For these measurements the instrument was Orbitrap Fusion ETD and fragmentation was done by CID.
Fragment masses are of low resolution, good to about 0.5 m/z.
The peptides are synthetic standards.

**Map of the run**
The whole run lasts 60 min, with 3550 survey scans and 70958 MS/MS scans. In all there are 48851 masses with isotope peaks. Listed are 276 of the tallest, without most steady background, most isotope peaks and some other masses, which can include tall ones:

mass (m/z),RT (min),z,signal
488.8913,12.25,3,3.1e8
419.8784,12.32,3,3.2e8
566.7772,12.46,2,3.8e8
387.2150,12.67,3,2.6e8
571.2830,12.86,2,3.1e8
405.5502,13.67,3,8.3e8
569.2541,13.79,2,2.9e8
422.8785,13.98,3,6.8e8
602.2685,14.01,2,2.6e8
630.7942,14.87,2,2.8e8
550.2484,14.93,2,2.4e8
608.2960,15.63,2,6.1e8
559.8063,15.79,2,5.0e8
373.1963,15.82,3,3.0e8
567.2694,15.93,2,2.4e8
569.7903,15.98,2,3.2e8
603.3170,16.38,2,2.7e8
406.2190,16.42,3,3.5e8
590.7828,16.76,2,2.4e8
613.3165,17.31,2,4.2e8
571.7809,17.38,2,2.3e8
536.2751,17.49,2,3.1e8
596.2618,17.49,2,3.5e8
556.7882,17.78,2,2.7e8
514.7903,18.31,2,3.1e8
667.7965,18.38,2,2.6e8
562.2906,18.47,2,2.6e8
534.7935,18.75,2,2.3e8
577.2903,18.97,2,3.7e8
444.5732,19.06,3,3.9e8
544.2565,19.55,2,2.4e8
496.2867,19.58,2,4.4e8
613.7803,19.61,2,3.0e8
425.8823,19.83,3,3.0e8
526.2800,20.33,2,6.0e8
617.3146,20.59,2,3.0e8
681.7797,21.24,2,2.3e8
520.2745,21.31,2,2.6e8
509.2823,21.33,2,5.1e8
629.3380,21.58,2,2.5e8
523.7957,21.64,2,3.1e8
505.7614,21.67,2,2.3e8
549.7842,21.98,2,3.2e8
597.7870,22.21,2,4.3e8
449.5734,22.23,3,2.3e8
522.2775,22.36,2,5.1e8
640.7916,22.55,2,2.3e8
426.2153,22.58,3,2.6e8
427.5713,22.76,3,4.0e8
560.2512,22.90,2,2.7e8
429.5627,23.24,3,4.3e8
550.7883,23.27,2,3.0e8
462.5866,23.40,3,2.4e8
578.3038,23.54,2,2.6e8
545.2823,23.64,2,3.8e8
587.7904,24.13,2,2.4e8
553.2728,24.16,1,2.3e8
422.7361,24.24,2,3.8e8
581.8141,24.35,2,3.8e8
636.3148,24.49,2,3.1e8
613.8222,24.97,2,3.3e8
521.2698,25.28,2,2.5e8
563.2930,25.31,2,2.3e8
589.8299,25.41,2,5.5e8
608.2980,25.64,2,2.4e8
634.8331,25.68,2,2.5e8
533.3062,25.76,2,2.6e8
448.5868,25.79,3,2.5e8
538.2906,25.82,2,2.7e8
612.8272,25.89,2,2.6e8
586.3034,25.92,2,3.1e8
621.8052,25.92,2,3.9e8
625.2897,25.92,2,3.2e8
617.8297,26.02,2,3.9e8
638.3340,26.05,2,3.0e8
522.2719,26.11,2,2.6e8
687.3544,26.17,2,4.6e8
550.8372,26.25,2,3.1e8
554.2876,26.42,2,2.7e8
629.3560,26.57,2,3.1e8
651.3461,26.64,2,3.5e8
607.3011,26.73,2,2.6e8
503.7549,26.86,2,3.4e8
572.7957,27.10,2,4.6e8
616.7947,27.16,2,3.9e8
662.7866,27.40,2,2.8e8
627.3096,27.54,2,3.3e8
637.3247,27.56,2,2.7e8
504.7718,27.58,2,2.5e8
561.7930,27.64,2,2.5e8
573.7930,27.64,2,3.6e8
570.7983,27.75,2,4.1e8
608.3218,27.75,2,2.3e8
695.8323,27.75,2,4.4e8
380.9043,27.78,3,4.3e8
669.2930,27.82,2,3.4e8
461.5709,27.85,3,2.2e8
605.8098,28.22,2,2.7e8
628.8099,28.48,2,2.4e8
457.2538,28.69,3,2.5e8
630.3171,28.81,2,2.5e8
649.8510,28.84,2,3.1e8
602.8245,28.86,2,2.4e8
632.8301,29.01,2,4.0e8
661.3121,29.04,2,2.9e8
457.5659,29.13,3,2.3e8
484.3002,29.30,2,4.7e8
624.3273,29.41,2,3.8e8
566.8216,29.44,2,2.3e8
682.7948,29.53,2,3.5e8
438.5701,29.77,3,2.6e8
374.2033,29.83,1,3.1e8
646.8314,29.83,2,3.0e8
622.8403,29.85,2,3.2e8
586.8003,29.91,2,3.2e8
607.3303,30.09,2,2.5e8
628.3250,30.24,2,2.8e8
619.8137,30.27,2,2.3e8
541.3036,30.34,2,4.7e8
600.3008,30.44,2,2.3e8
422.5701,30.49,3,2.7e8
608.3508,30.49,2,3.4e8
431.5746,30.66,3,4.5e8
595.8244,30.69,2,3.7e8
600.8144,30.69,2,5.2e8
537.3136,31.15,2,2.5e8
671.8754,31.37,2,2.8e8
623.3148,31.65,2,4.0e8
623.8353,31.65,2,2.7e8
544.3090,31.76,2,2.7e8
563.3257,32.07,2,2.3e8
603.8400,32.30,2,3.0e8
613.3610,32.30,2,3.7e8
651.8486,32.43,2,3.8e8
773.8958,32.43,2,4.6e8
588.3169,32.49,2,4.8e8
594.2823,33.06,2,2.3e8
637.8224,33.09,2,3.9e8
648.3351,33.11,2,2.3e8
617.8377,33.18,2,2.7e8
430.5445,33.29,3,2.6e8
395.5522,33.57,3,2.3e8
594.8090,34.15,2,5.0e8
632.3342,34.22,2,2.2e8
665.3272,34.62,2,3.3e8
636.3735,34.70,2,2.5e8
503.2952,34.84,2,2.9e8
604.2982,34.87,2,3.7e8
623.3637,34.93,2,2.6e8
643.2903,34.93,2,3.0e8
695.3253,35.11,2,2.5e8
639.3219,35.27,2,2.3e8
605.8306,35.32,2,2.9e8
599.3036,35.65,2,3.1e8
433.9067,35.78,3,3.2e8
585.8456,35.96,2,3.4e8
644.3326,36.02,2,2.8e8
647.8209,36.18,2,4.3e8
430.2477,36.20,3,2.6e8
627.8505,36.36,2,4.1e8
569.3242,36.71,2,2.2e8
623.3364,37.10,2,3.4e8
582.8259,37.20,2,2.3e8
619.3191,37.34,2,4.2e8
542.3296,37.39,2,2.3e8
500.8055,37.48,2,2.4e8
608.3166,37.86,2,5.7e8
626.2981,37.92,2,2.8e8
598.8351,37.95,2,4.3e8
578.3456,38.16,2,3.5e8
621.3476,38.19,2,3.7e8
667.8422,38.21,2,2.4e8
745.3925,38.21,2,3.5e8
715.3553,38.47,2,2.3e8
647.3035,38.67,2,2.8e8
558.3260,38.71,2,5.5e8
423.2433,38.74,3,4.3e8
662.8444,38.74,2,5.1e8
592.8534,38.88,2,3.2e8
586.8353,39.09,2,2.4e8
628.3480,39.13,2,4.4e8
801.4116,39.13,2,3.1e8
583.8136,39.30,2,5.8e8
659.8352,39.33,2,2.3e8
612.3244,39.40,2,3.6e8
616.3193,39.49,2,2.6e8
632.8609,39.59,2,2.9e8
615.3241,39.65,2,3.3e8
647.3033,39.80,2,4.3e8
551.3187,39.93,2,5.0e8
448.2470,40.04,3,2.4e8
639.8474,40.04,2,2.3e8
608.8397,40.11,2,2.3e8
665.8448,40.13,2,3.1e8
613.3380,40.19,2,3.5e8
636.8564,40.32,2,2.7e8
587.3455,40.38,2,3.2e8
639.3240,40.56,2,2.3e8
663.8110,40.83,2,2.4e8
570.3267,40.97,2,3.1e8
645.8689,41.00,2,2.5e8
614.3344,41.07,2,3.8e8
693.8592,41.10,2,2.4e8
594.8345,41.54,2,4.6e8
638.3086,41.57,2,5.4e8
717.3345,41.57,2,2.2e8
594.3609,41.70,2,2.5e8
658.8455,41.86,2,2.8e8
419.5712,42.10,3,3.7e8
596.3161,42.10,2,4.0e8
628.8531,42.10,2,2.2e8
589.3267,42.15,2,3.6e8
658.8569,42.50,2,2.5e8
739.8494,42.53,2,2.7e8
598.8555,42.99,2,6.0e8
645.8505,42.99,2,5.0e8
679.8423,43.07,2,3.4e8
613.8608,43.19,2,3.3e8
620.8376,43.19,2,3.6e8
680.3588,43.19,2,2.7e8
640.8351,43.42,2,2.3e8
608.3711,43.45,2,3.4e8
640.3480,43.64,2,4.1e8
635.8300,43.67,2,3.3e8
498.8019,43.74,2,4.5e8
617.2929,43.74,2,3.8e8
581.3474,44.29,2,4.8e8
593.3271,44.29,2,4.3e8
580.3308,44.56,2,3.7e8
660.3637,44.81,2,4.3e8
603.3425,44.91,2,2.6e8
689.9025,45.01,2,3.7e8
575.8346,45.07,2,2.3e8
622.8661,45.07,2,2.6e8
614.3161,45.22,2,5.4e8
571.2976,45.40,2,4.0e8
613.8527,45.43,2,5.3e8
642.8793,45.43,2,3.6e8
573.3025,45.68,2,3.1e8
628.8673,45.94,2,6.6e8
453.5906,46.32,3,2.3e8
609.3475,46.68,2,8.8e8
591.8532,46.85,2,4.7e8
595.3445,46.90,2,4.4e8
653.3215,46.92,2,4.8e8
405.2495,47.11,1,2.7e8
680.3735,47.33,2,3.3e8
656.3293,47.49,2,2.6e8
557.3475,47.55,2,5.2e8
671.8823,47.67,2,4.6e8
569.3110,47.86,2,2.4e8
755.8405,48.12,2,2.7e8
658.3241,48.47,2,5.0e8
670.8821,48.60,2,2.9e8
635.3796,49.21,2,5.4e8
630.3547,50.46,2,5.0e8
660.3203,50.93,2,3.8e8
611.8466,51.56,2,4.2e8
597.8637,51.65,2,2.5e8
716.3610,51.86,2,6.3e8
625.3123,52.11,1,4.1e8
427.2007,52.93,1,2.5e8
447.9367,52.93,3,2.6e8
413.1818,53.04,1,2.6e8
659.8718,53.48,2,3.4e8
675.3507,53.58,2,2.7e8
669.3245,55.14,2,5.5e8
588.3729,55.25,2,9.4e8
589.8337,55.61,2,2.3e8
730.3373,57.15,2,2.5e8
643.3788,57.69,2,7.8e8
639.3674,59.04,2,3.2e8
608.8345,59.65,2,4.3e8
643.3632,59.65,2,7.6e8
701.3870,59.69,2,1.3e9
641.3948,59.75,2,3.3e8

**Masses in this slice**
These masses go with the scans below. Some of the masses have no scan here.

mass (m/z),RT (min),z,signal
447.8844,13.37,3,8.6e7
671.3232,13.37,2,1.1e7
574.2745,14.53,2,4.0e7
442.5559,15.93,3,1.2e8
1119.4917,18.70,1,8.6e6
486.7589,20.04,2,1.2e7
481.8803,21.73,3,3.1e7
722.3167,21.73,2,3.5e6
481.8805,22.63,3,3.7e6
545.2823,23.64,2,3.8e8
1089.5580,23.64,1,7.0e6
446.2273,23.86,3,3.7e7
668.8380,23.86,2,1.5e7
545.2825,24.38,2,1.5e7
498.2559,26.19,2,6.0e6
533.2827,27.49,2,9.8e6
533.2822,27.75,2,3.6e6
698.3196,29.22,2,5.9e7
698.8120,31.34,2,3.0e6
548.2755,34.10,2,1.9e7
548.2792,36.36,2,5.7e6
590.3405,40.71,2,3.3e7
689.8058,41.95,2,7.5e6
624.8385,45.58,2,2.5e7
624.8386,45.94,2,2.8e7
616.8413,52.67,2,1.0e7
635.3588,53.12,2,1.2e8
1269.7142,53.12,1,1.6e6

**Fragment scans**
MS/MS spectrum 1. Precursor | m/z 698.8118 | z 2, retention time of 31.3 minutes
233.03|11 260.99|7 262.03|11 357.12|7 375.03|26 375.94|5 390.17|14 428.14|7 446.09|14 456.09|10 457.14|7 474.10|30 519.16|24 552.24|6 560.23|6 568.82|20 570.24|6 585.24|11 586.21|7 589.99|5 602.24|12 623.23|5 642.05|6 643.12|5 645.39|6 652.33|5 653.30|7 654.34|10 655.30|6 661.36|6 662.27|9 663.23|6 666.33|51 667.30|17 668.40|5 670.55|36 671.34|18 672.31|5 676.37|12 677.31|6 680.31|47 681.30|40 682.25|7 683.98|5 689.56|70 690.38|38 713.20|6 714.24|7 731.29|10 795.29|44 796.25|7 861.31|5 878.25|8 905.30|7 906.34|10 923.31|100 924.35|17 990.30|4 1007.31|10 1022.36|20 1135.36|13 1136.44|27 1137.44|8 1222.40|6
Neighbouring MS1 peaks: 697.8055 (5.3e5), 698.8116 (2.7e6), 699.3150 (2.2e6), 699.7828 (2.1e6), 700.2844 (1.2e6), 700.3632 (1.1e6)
Leading candidate: C[Carbamidomethyl]VN[Deamidated]VQEFEQSR - 55% or other - 45%
Peak labels: 923.31 is y7, 689.56 is precursor-H2O++, 666.33 is y5, 795.29 is y6, 474.10 is b4, 375.03 is b3, 519.16 is y4, 1022.36 is y8, 924.35 is y7 isotope, 667.30 is y5 isotope, 390.17 is y3, 446.09 is a4, 1135.36 is b9, 602.24 is b5, 262.03 is y2, 585.24 is b5-NH3, 906.34 is y7-NH3, 1007.31 is b8, 731.29 is b6, 456.09 is b4-H2O, 878.25 is b7, 796.25 is y6 isotope, 357.12 is b3-H2O, 714.24 is b6-NH3, 905.30 is y7-H2O, 1222.40 is b10, 713.20 is b6-H2O, 861.31 is b7-NH3, 375.94 is b3 isotope, 990.30 is b8-NH3

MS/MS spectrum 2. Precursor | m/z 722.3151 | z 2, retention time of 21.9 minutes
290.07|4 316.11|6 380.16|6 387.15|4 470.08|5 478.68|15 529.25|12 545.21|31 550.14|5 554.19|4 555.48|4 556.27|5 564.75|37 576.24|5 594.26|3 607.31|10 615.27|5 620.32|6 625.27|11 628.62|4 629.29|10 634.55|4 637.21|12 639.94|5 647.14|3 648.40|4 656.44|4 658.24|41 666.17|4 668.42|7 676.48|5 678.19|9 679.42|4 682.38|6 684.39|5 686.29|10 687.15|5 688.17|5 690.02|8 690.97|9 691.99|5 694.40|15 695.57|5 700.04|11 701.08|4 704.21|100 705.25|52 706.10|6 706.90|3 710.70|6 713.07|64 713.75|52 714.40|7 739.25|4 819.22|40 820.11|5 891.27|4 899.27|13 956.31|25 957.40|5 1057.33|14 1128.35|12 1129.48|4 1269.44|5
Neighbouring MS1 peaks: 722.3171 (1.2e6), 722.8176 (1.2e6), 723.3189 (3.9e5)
Leading candidate: WEATHNC[Carbamidomethyl]PC[Carbamidomethyl]LR - 99%
Peak labels: 713.07 is precursor-H2O++, 705.25 is y5, 819.22 is y6, 564.75 is y9++, 545.21 is y4, 956.31 is y7, 478.68 is y7++, 1057.33 is y8, 899.27 is b7, 1128.35 is y9, 529.25 is y8++, 625.27 is b5, 629.29 is y10++, 607.31 is b5-H2O, 316.11 is b2, 706.10 is y5 isotope, 957.40 is y7 isotope, 1269.44 is b10, 820.11 is y6 isotope, 470.08 is b4-H2O, 688.17 is y5-NH3, 739.25 is b6, 387.15 is b3, 1129.48 is y9 isotope

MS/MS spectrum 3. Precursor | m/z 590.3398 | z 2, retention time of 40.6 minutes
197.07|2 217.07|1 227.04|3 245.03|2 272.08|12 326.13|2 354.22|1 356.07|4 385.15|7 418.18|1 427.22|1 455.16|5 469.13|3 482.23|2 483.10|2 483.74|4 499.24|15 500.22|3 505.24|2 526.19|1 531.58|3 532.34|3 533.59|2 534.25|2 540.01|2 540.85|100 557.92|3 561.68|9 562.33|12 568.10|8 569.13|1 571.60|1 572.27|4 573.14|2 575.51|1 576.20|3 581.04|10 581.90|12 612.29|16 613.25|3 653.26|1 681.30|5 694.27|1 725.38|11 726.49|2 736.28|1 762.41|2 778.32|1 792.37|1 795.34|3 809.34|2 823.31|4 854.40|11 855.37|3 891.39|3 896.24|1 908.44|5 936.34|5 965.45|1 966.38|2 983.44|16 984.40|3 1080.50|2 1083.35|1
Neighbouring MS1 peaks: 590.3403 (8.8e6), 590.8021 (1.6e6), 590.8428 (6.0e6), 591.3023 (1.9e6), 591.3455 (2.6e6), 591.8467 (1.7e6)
Leading candidate: VPEELLNLPR - 99%
Peak labels: 540.85 is y9++, 983.44 is y8, 612.29 is y5, 499.24 is y4, 272.08 is y2, 854.40 is y7, 725.38 is y6, 581.04 is precursor-H2O++, 568.10 is b5, 385.15 is y3, 455.16 is b4, 908.44 is b8, 681.30 is b6, 891.39 is b8-NH3, 795.34 is b7, 984.40 is y8 isotope, 500.22 is y4 isotope, 855.37 is y7 isotope, 613.25 is y5 isotope, 326.13 is b3, 726.49 is y6 isotope, 1080.50 is y9, 569.13 is b5 isotope

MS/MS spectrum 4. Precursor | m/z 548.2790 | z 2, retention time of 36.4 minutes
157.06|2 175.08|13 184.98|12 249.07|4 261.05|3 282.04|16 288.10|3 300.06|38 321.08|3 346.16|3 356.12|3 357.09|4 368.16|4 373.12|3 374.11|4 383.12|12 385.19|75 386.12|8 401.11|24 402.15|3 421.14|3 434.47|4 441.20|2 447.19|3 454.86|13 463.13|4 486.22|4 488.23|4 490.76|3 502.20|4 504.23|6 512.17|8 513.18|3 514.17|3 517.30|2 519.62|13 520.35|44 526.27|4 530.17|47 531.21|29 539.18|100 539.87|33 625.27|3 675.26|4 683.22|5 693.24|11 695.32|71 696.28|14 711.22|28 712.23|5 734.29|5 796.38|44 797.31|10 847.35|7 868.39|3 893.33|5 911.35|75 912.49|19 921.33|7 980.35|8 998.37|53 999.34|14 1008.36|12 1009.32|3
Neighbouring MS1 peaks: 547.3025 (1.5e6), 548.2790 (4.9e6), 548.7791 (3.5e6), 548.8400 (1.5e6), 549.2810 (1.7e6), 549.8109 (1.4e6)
Leading candidate: PSDTFYPIR - 99%
Peak labels: 539.18 is precursor-H2O++, 385.19 is y3, 911.35 is y7, 695.32 is y5, 998.37 is y8, 530.17 is b5-H2O, 796.38 is y6, 300.06 is b3, 711.22 is b6, 401.11 is b4, 912.49 is y7 isotope, 282.04 is b3-H2O, 696.28 is y5 isotope, 999.34 is y8 isotope, 175.08 is y1, 184.98 is b2, 383.12 is b4-H2O, 693.24 is b6-H2O, 797.31 is y6 isotope, 980.35 is y8-H2O, 386.12 is y3 isotope, 921.33 is b8, 683.22 is a6, 712.23 is b6 isotope, 368.16 is y3-NH3, 373.12 is a4, 402.15 is b4 isotope, 288.10 is y2

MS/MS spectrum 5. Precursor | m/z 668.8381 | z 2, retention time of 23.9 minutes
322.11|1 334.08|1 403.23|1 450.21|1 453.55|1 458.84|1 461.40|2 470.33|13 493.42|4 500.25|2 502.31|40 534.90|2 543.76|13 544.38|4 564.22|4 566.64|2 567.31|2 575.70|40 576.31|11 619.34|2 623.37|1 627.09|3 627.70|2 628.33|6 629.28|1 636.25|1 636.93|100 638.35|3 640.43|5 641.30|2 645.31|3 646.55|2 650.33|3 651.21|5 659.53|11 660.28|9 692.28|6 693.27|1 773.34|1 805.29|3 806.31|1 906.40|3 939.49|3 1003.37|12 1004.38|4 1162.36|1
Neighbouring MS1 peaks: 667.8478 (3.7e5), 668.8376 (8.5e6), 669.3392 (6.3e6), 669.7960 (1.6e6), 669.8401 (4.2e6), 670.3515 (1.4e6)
Leading candidate: GEFPTLQNKM[Oxidation]R - 99%
Peak labels: 502.31 is y8++, 575.70 is y9++, 1003.37 is y8, 659.53 is precursor-H2O++, 692.28 is y5, 640.43 is y10++, 564.22 is y4, 1004.38 is y8 isotope, 805.29 is y6, 906.40 is y7, 645.31 is b6, 322.11 is y2, 450.21 is y3, 773.34 is b7, 693.27 is y5 isotope, 806.31 is y6 isotope

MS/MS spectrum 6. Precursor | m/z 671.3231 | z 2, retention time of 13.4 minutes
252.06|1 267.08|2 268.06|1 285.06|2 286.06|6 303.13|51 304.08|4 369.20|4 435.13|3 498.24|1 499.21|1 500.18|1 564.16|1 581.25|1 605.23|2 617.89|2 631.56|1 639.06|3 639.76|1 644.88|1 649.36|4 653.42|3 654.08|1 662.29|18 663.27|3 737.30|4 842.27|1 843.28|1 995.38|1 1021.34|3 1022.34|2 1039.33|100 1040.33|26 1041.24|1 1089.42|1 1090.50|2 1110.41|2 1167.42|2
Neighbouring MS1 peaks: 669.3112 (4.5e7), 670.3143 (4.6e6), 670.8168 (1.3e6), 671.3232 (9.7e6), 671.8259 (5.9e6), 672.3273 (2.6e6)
Leading candidate: LTSSTDRYDQR - 99%
Peak labels: 1039.33 is b9, 303.13 is y2, 662.29 is precursor-H2O++, 286.06 is y2-NH3, 737.30 is y5, 369.20 is y5++, 1021.34 is b9-H2O, 1167.42 is b10, 605.23 is b6

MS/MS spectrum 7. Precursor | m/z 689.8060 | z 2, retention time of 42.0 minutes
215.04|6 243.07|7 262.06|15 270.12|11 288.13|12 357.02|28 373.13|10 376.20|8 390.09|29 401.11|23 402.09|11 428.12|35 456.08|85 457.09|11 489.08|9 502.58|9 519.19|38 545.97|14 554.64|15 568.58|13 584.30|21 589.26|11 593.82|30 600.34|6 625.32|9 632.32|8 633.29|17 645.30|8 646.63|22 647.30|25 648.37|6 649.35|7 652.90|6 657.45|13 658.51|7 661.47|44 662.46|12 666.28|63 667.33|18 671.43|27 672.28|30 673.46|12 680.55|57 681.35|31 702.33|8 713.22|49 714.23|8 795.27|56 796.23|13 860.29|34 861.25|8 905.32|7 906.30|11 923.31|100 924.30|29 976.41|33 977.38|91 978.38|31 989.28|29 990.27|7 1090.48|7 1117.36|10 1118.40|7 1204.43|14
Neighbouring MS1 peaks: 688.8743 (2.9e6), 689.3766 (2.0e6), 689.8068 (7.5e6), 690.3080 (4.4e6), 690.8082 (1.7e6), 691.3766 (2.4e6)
Leading candidate: C[Pyro-carbamidomethyl]VNVQEFEQSR - 75% or other - 25%
Peak labels: 923.31 is y7, 456.08 is b4, 666.28 is y5, 680.55 is precursor-H2O++, 795.27 is y6, 713.22 is b6, 519.19 is y4, 428.12 is a4, 860.29 is b7, 924.30 is y7 isotope, 989.28 is b8, 390.09 is y3, 357.02 is b3, 584.30 is b5, 667.33 is y5 isotope, 262.06 is y2, 1204.43 is b10, 796.23 is y6 isotope, 906.30 is y7-NH3, 457.09 is b4 isotope, 1117.36 is b9, 373.13 is y3-NH3, 714.23 is b6 isotope, 861.25 is b7 isotope, 990.27 is b8 isotope, 243.07 is b2, 905.32 is y7-H2O, 649.35 is y5-NH3, 215.04 is a2

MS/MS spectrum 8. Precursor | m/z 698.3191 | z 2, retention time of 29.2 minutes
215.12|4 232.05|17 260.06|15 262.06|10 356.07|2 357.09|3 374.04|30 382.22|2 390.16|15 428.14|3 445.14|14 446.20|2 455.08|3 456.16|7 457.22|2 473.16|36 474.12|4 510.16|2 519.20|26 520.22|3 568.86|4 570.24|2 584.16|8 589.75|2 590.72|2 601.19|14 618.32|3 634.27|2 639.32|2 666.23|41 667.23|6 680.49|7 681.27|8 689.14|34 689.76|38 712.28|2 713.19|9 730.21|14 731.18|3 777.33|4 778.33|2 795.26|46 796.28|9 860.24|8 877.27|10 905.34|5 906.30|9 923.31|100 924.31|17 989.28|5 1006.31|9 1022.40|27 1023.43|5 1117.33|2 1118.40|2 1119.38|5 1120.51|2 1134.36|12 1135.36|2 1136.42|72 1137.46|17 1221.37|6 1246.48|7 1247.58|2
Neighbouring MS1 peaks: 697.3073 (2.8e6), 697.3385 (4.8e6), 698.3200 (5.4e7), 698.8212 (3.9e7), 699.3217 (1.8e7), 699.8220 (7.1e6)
Leading candidate: C[Carbamidomethyl]VNVQEFEQSR - 99%
Peak labels: 923.31 is y7, 1136.42 is y9, 795.26 is y6, 666.23 is y5, 473.16 is b4, 689.14 is precursor-H2O++, 374.04 is b3, 1022.40 is y8, 519.20 is y4, 924.31 is y7 isotope, 1137.46 is y9 isotope, 232.05 is a2, 260.06 is b2, 390.16 is y3, 445.14 is a4, 601.19 is b5, 730.21 is b6, 1134.36 is b9, 262.06 is y2, 877.27 is b7, 713.19 is b6-NH3, 796.28 is y6 isotope, 1006.31 is b8, 906.30 is y7-NH3, 860.24 is b7-NH3, 584.16 is b5-NH3, 456.16 is b4-NH3, 667.23 is y5 isotope, 1221.37 is b10, 1023.43 is y8 isotope, 1119.38 is y9-NH3, 905.34 is y7-H2O, 989.28 is b8-NH3, 568.86 is y9++, 777.33 is y6-H2O, 474.12 is b4 isotope, 520.22 is y4 isotope, 618.32 is y10++, 455.08 is b4-H2O, 357.09 is b3-NH3, 731.18 is b6 isotope, 1117.33 is b9-NH3, 1135.36 is b9 isotope, 1120.51 is y9-NH3 isotope, 457.22 is b4-NH3 isotope, 712.28 is b6-H2O, 356.07 is b3-H2O

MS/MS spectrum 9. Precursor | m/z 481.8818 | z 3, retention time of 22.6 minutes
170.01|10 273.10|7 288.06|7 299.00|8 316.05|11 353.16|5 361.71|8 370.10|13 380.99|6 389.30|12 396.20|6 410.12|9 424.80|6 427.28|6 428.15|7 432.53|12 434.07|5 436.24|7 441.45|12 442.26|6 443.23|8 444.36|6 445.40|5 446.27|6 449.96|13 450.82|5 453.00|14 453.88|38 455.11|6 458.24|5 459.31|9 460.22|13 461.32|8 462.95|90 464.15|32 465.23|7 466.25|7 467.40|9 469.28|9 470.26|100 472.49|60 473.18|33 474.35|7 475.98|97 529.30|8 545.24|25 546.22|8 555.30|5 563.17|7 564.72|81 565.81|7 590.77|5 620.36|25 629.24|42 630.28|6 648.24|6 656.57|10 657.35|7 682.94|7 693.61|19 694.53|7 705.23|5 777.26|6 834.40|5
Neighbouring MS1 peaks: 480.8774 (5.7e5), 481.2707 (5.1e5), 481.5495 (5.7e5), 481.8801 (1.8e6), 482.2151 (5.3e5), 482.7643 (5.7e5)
The same neutral mass as scan 2, at another charge. Shared peaks include that scan's b2, y4, y5, y8++, y9++ and y10++.
Leading candidate: WEATHNC[Carbamidomethyl]PC[Carbamidomethyl]LR - 99%
Peak labels: 475.98 is precursor-H2O+++, 564.72 is y9++, 629.24 is y10++, 620.36 is y10-H2O++, 545.24 is y4, 460.22 is a4, 370.10 is b6++, 441.45 is b7-H2O++, 316.05 is b2, 410.12 is y6++, 529.30 is y8++, 546.22 is y4 isotope, 705.23 is y5

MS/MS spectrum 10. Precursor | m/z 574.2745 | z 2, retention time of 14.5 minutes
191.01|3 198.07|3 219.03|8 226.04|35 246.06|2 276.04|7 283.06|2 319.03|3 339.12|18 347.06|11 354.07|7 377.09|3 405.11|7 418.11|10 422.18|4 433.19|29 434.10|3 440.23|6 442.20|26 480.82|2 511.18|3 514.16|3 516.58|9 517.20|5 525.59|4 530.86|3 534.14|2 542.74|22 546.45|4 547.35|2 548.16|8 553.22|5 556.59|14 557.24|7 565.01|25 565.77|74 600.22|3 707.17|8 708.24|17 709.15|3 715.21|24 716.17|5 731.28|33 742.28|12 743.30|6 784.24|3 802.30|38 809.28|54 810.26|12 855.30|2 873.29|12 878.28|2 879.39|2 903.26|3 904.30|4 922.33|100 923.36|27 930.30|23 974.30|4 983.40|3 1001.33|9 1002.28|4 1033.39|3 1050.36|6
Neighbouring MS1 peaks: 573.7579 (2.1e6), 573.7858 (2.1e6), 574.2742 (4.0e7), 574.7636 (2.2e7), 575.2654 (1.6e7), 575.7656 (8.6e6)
Leading candidate: PQLTC[Carbamidomethyl]DSAQK - 99%
Peak labels: 922.33 is y8, 809.28 is y7, 802.30 is b7, 226.04 is b2, 433.19 is y4, 923.36 is y8 isotope, 565.01 is precursor-H2O++, 715.21 is b6, 339.12 is b3, 708.24 is y6, 810.26 is y7 isotope, 873.29 is b8, 1001.33 is b9, 548.16 is y5, 405.11 is y7++, 1050.36 is y9, 440.23 is b4, 716.17 is b6 isotope, 1002.28 is b9 isotope, 904.30 is y8-H2O, 422.18 is b4-H2O, 198.07 is a2, 434.10 is y4 isotope, 709.15 is y6 isotope, 784.24 is b7-H2O, 983.40 is b9-H2O, 1033.39 is y9-NH3, 600.22 is b5, 855.30 is b8-H2O

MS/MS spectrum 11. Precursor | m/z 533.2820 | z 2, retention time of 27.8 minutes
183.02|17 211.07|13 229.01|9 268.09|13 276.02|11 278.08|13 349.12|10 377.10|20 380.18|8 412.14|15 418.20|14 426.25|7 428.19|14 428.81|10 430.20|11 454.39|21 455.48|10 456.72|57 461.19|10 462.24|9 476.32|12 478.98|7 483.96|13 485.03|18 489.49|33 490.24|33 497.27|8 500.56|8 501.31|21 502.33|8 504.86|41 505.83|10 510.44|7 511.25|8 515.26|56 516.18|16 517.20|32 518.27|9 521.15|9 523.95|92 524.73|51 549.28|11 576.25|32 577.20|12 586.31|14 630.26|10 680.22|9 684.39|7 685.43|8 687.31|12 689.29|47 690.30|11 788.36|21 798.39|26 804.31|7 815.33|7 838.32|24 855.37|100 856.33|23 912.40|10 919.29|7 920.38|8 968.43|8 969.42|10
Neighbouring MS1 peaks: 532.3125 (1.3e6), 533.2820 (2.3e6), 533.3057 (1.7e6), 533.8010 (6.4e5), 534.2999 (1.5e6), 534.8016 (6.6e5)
Leading candidate: NYVLSAGVDK - 99%
Peak labels: 523.95 is precursor-H2O++, 689.29 is y7, 576.25 is y6, 788.36 is y8, 377.10 is b3, 418.20 is y4, 278.08 is b2, 687.31 is b7-H2O, 476.32 is y9++, 690.30 is y7 isotope, 549.28 is a5, 630.26 is b6-H2O, 349.12 is a3, 804.31 is b8, 919.29 is b9

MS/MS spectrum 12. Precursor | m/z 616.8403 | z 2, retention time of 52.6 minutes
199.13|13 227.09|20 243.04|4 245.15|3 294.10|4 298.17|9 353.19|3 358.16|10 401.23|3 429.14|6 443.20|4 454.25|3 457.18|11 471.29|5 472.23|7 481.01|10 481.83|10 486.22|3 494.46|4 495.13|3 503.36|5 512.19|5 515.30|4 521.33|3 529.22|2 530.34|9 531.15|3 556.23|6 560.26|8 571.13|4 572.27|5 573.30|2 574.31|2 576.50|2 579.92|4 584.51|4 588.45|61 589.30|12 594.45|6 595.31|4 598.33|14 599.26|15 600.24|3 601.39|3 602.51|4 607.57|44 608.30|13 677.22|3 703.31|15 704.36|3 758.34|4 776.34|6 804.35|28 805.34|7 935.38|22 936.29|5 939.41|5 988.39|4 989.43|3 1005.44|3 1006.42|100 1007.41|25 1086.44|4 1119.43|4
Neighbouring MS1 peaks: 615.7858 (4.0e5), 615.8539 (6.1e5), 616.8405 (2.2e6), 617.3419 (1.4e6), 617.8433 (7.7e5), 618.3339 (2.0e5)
Leading candidate: LLAMTFVYFK - 99%
Peak labels: 1006.42 is y8, 607.57 is precursor-H2O++, 804.35 is y6, 1007.41 is y8 isotope, 935.38 is y7, 227.09 is b2, 703.31 is y5, 199.13 is a2, 457.18 is y3, 298.17 is b3, 530.34 is b5, 560.26 is y9++, 805.34 is y6 isotope, 776.34 is b7, 429.14 is b4, 556.23 is y4, 939.41 is b8, 512.19 is b5-H2O, 936.29 is y7 isotope, 294.10 is y2, 988.39 is y8-H2O, 758.34 is b7-H2O, 1119.43 is y9, 1086.44 is b9, 401.23 is a4, 677.22 is b6, 704.36 is y5 isotope, 531.15 is b5 isotope

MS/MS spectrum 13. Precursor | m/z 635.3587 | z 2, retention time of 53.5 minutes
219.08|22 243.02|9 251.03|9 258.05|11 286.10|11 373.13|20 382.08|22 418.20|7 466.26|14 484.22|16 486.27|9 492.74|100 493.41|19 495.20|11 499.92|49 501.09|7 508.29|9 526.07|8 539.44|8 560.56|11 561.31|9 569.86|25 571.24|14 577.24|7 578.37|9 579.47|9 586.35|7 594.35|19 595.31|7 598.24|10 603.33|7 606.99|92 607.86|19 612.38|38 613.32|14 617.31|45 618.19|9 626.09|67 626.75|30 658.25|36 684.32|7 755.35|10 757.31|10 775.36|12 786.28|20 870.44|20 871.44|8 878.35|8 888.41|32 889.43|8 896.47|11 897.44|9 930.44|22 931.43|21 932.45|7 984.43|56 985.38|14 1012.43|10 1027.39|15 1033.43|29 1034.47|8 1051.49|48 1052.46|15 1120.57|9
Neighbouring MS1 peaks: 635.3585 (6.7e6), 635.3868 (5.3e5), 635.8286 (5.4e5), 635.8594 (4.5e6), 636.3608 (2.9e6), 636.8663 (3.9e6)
Leading candidate: EKLLQYLYSL - 99%
Peak labels: 626.09 is precursor-H2O++, 1051.49 is b8, 612.38 is b5, 658.25 is y5, 888.41 is b7, 1033.43 is b8-H2O, 569.86 is b9++, 382.08 is y3, 219.08 is y2, 786.28 is y6, 870.44 is b7-H2O, 594.35 is b5-H2O, 484.22 is b4, 1052.46 is b8 isotope, 466.26 is b4-H2O, 613.32 is b5 isotope, 775.36 is b6, 495.20 is y4, 258.05 is b2, 757.31 is b6-H2O, 1012.43 is y8, 1120.57 is b9-H2O, 889.43 is b7 isotope

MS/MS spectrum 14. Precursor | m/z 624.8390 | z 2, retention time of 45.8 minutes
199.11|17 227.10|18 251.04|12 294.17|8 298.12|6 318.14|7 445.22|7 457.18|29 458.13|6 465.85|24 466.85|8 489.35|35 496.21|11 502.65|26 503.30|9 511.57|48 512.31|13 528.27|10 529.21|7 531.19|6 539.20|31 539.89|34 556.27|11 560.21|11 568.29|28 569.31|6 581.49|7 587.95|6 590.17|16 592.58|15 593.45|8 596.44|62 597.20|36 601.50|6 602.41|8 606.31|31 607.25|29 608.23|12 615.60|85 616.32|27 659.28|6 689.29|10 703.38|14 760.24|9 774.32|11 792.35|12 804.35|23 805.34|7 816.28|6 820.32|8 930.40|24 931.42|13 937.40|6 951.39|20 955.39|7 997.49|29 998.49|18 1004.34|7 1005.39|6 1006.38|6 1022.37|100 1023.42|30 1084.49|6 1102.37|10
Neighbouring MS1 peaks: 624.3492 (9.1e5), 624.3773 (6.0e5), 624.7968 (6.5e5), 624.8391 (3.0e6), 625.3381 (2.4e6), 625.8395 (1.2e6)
Relative to scan 12, the neutral mass is about 16.00 Da heavier. Shared peaks include that scan's b2, b3, y2, y3, y4, y5 and y6. Shifted by that mass: that scan's b4 to 445.22, b7 to 792.35, b8 to 955.39, b9 to 1102.37, y7 to 951.39.
Leading candidate: LLAM[Oxidation]TFVYFK - 99%
Peak labels: 1022.37 is y8, 615.60 is precursor-H2O++, 511.57 is y8++, 539.20 is y4-NH3, 1023.42 is y8 isotope, 457.18 is y3, 568.29 is y9++, 804.35 is y6, 951.39 is y7, 227.10 is b2, 199.11 is a2, 703.38 is y5, 792.35 is b7, 556.27 is y4, 774.32 is b7-H2O, 1102.37 is b9, 528.27 is b5-H2O, 294.17 is y2, 805.34 is y6 isotope, 445.22 is b4, 955.39 is b8, 1004.34 is y8-H2O, 298.12 is b3, 937.40 is b8-H2O, 1084.49 is b9-H2O, 458.13 is y3 isotope

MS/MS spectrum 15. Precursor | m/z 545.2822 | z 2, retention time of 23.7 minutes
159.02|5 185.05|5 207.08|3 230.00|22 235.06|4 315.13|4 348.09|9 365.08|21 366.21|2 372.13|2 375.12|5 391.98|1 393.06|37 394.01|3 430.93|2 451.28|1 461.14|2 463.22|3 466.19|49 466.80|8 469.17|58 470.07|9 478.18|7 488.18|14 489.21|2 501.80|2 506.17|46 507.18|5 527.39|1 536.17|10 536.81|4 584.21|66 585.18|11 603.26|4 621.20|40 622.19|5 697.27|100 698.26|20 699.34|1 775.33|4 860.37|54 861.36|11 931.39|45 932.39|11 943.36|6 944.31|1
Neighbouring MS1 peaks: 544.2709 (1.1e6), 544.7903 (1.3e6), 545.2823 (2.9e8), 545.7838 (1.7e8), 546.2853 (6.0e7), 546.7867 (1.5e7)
Leading candidate: SAAYLDPGPAK - 99%
Peak labels: 697.27 is y7, 584.21 is y6, 469.17 is y5, 860.37 is y8, 466.19 is y9++, 506.17 is b5, 931.39 is y9, 621.20 is b6, 393.06 is b4, 230.00 is b3, 365.08 is a4, 698.26 is y7 isotope, 488.18 is b5-H2O, 585.18 is y6 isotope, 932.39 is y9 isotope, 861.36 is y8 isotope, 536.17 is precursor-H2O++, 470.07 is y5 isotope, 478.18 is a5, 943.36 is b10, 507.18 is b5 isotope, 375.12 is b4-H2O, 622.19 is b6 isotope, 159.02 is b2, 603.26 is b6-H2O, 775.33 is b8, 235.06 is y5++, 315.13 is y3, 394.01 is b4 isotope, 430.93 is y8++, 489.21 is b5-H2O isotope, 372.13 is y4, 944.31 is b10 isotope

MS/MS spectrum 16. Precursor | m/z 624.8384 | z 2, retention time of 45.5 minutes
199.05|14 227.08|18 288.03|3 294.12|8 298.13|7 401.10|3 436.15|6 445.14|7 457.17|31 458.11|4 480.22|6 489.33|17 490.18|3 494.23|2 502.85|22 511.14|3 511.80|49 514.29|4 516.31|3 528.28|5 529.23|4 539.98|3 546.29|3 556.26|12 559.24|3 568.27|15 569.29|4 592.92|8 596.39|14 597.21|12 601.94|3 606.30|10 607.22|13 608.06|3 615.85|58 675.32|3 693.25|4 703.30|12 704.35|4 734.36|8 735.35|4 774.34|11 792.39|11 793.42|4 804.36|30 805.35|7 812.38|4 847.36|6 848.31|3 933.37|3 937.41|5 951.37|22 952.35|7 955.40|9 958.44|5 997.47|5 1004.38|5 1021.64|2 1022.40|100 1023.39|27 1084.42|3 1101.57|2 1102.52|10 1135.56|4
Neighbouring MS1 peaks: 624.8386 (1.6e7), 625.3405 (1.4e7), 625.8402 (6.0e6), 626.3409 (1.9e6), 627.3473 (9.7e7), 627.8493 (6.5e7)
The same precursor as scan 14 and at about the same time. Shared peaks include scan 14's y3, y4, y5, y6, y7, y8, y8++ and y9++.
Leading candidate: LLAM[Oxidation]TFVYFK - 99%
Peak labels: 1022.40 is y8, 615.85 is precursor-H2O++, 511.80 is y8++, 457.17 is y3, 804.36 is y6, 1023.39 is y8 isotope, 951.37 is y7, 502.85 is y8-H2O++, 227.08 is b2, 568.27 is y9++, 199.05 is a2, 703.30 is y5, 556.26 is y4, 792.39 is b7, 774.34 is b7-H2O, 1102.52 is b9, 955.40 is b8, 294.12 is y2, 445.14 is b4, 952.35 is y7 isotope, 298.13 is b3, 805.35 is y6 isotope, 937.41 is b8-H2O, 528.28 is b5-H2O, 1004.38 is y8-H2O, 693.25 is b6, 793.42 is b7 isotope, 458.11 is y3 isotope, 1135.56 is y9, 704.35 is y5 isotope, 675.32 is b6-H2O, 1084.42 is b9-H2O, 546.29 is b5, 933.37 is y7-H2O

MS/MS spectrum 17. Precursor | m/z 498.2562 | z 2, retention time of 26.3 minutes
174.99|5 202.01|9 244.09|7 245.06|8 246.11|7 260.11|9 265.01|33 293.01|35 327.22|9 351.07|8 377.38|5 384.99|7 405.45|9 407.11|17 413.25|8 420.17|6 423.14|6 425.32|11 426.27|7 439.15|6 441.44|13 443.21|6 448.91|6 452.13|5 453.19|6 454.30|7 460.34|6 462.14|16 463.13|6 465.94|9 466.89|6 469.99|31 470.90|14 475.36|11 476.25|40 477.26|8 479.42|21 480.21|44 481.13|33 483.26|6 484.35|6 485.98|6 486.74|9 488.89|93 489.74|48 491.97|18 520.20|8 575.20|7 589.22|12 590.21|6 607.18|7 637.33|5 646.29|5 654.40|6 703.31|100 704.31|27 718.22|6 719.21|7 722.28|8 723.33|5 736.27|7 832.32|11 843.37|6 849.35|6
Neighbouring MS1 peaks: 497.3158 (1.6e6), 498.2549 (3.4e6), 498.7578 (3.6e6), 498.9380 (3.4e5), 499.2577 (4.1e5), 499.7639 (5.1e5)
Leading candidate: YENISELK - 99%
Peak labels: 703.31 is y6, 488.89 is precursor-H2O++, 476.25 is y4, 293.01 is b2, 265.01 is a2, 704.31 is y6 isotope, 407.11 is b3, 589.22 is y5 or b5-H2O, 832.32 is y7, 260.11 is y2, 520.20 is b4, 477.26 is y4 isotope, 736.27 is b6, 607.18 is b5, 719.21 is b6-NH3, 849.35 is b7, 718.22 is b6-H2O

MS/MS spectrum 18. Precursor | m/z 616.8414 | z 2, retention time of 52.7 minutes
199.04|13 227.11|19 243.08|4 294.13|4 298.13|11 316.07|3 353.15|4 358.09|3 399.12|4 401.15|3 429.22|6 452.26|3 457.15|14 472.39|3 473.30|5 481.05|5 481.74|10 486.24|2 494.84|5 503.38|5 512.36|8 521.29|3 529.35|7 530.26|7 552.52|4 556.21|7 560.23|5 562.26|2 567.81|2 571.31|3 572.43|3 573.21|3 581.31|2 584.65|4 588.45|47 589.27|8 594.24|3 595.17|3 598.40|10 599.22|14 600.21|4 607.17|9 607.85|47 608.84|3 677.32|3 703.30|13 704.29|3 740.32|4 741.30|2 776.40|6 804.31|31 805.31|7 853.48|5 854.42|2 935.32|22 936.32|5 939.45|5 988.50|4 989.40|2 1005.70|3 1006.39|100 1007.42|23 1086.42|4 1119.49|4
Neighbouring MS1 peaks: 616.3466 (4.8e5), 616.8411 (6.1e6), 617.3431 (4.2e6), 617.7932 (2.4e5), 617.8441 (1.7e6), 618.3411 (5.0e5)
The same precursor as scan 12 and at about the same time. Shared peaks include that scan's y3, y4, y5, y6, y7, y8, y9 and y9++.
Leading candidate: LLAMTFVYFK - 99%
Peak labels: 1006.39 is y8, 607.85 is precursor-H2O++, 804.31 is y6, 1007.42 is y8 isotope, 935.32 is y7, 227.11 is b2, 457.15 is y3, 199.04 is a2, 703.30 is y5, 298.13 is b3, 556.21 is y4, 805.31 is y6 isotope, 530.26 is b5, 776.40 is b7, 429.22 is b4, 936.32 is y7 isotope, 939.45 is b8, 560.23 is y9++, 988.50 is y8-H2O, 294.13 is y2, 1119.49 is y9, 1086.42 is b9, 677.32 is b6, 401.15 is a4, 704.29 is y5 isotope

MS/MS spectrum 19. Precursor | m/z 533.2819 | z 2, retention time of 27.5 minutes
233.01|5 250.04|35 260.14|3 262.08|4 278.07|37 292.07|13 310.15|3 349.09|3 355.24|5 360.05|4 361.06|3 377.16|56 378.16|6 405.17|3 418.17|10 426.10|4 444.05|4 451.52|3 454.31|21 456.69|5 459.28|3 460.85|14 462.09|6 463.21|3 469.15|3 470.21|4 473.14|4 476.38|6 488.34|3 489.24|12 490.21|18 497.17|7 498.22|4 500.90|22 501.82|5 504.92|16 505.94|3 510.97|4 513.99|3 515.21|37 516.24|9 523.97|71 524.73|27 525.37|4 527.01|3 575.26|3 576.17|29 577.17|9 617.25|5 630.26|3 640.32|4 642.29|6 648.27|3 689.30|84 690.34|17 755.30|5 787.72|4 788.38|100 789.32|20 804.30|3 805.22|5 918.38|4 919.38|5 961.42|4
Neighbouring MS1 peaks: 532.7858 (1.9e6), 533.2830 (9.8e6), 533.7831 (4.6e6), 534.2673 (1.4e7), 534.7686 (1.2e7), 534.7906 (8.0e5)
Same precursor as scan 11 and at about the same time. The peaks in common include scan 11's b2, b3, b8, b9, y4, y6, y7 and y8.
Leading candidate: NYVLSAGVDK - 99%
Peak labels: 788.38 is y8, 689.30 is y7, 523.97 is precursor-H2O++, 377.16 is b3, 278.07 is b2, 250.04 is a2, 576.17 is y6, 789.32 is y8 isotope, 490.21 is b4, 690.34 is y7 isotope, 489.24 is y5, 418.17 is y4, 378.16 is b3 isotope, 919.38 is b9, 473.14 is b4-NH3, 262.08 is y2, 360.05 is b3-NH3, 630.26 is b6-H2O, 260.14 is b2-H2O, 804.30 is b8, 648.27 is b6, 349.09 is a3

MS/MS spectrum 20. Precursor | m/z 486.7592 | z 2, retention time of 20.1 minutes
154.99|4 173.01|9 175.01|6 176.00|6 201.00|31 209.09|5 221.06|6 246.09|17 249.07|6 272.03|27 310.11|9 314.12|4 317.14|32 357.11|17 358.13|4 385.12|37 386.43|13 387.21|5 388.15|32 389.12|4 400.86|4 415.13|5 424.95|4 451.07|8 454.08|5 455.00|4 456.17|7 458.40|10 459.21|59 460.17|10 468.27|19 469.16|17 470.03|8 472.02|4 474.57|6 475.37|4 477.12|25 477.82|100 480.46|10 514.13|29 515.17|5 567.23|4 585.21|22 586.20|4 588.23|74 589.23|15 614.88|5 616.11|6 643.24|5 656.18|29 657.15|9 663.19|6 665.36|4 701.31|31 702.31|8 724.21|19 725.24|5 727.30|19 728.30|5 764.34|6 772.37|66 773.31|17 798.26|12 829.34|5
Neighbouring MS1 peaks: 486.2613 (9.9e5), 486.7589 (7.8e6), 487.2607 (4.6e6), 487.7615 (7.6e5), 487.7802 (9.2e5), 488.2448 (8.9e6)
Leading candidate: AEALEAAAAR - 99%
Peak labels: 477.82 is precursor-H2O++, 588.23 is y6, 772.37 is y8, 459.21 is y5, 385.12 is b4, 388.15 is y4, 317.14 is y3, 201.00 is b2, 701.31 is y7, 514.13 is b5, 656.18 is b7, 272.03 is b3, 585.21 is b6, 727.30 is b8, 246.09 is y2, 357.11 is a4, 773.31 is y8 isotope, 589.23 is y6 isotope, 798.26 is b9, 460.17 is y5 isotope, 657.15 is b7 isotope, 173.01 is a2, 451.07 is y9++, 702.31 is y7 isotope, 175.01 is y1, 515.17 is b5 isotope, 728.30 is b8 isotope, 586.20 is b6 isotope, 567.23 is b6-H2O, 389.12 is y4 isotope

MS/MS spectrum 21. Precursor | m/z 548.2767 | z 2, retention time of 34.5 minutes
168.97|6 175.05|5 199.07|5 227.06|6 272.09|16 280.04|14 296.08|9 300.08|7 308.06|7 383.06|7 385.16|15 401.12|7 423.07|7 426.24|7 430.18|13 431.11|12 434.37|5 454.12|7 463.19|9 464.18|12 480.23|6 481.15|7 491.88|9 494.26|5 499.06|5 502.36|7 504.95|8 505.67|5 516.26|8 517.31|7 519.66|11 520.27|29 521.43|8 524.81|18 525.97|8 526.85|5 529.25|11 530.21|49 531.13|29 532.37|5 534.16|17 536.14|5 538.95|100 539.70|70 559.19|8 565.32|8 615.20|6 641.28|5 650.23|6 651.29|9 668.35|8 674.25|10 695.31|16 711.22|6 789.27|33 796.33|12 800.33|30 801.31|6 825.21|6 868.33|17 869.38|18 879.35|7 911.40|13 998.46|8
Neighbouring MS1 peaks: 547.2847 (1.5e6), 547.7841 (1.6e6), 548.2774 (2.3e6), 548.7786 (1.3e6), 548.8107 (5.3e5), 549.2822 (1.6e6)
Same precursor as scan 4, but 2 min earlier. Shared peaks include scan 4's b4, b6, y1, y3, y5, y6, y7 and y8.
Leading candidate: PSDTFYPIR - 99%
Peak labels: 538.95 is precursor-H2O++, 530.21 is b5-H2O, 695.31 is y5, 272.09 is a3, 385.16 is y3, 911.40 is y7, 796.33 is y6, 998.46 is y8, 383.06 is b4-H2O, 401.12 is b4, 300.08 is b3, 711.22 is b6, 175.05 is y1

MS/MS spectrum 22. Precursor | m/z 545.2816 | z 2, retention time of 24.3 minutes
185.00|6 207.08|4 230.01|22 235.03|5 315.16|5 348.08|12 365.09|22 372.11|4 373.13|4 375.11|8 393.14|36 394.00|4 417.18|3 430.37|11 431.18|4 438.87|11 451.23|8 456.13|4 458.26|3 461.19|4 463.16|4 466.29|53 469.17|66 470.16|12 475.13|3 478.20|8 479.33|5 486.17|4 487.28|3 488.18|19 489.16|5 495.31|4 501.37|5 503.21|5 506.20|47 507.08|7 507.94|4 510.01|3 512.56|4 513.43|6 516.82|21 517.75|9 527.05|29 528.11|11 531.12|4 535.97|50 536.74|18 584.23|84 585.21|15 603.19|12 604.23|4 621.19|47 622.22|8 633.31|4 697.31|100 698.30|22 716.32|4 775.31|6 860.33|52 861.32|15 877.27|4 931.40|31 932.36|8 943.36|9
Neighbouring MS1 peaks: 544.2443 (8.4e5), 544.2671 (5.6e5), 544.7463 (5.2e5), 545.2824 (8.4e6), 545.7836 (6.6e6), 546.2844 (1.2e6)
Same precursor as scan 15. The peaks in common include scan 15's y4, y5, y5++, y6, y7, y8, y9 and y9++.
Leading candidate: SAAYLDPGPAK - 99%
Peak labels: 697.31 is y7, 584.23 is y6, 469.17 is y5, 466.29 is y9++, 860.33 is y8, 535.97 is precursor-H2O++, 506.20 is b5, 621.19 is b6, 393.14 is b4, 931.40 is y9, 365.09 is a4, 698.30 is y7 isotope, 230.01 is b3, 488.18 is b5-H2O, 585.21 is y6 isotope, 861.32 is y8 isotope, 603.19 is b6-H2O, 470.16 is y5 isotope, 943.36 is b10, 622.22 is b6 isotope, 932.36 is y9 isotope, 451.23 is y5-H2O, 375.11 is b4-H2O, 478.20 is a5, 507.08 is b5 isotope, 775.31 is b8, 315.16 is y3, 235.03 is y5++, 489.16 is b5-H2O isotope, 394.00 is b4 isotope, 604.23 is b6-H2O isotope, 372.11 is y4

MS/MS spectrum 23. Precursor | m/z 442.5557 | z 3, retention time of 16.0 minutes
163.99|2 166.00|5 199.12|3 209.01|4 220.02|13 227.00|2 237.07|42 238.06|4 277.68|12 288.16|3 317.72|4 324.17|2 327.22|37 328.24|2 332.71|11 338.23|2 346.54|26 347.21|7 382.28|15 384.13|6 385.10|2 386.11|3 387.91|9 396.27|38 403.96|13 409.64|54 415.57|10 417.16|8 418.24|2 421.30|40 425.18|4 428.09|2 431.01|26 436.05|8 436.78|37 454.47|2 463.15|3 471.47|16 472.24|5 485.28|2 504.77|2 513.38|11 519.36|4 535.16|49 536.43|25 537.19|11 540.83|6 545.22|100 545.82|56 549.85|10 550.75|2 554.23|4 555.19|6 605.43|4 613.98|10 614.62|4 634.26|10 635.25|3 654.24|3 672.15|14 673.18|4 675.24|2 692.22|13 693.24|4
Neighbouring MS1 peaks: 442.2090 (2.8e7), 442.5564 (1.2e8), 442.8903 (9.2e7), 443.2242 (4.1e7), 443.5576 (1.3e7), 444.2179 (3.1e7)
Leading candidate: VHFGNHVVM[Oxidation]NR - 99%
Peak labels: 545.22 is y9++, 409.64 is y10+++, 535.16 is y4, 237.07 is b2, 396.27 is b7++, 436.78 is precursor-H2O+++, 346.54 is b6++ or b9+++, 471.47 is y8++, 692.22 is b6, 634.26 is y5, 613.98 is y10++, 436.05 is y3, 384.13 is b3, 555.19 is b5, 317.72 is y5++, 519.36 is b9++, 693.24 is b6 isotope, 386.11 is y6++, 635.25 is y5 isotope, 385.10 is b3 isotope

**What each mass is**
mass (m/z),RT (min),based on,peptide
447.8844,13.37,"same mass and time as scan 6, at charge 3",LTSSTDRYDQR
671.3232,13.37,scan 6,LTSSTDRYDQR
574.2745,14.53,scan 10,PQLTC[Carbamidomethyl]DSAQK
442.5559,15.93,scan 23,VHFGNHVVM[Oxidation]NR
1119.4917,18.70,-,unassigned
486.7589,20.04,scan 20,AEALEAAAAR
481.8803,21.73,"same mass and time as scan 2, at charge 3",WEATHNC[Carbamidomethyl]PC[Carbamidomethyl]LR
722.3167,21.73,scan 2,WEATHNC[Carbamidomethyl]PC[Carbamidomethyl]LR
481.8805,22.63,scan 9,WEATHNC[Carbamidomethyl]PC[Carbamidomethyl]LR
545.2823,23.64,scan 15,SAAYLDPGPAK
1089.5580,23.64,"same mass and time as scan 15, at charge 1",SAAYLDPGPAK
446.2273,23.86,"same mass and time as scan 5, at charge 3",GEFPTLQNKM[Oxidation]R
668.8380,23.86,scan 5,GEFPTLQNKM[Oxidation]R
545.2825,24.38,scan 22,SAAYLDPGPAK
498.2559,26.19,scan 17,YENISELK
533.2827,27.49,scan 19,NYVLSAGVDK
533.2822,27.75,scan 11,NYVLSAGVDK
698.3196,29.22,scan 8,C[Carbamidomethyl]VNVQEFEQSR
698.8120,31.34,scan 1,C[Carbamidomethyl]VN[Deamidated]VQEFEQSR (uncertain)
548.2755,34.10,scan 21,PSDTFYPIR
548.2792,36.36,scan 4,PSDTFYPIR
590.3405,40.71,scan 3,VPEELLNLPR
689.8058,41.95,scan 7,C[Pyro-carbamidomethyl]VNVQEFEQSR (uncertain)
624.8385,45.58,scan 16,LLAM[Oxidation]TFVYFK
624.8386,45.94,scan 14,LLAM[Oxidation]TFVYFK
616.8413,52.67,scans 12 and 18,LLAMTFVYFK
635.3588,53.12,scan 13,EKLLQYLYSL
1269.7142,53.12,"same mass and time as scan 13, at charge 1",EKLLQYLYSL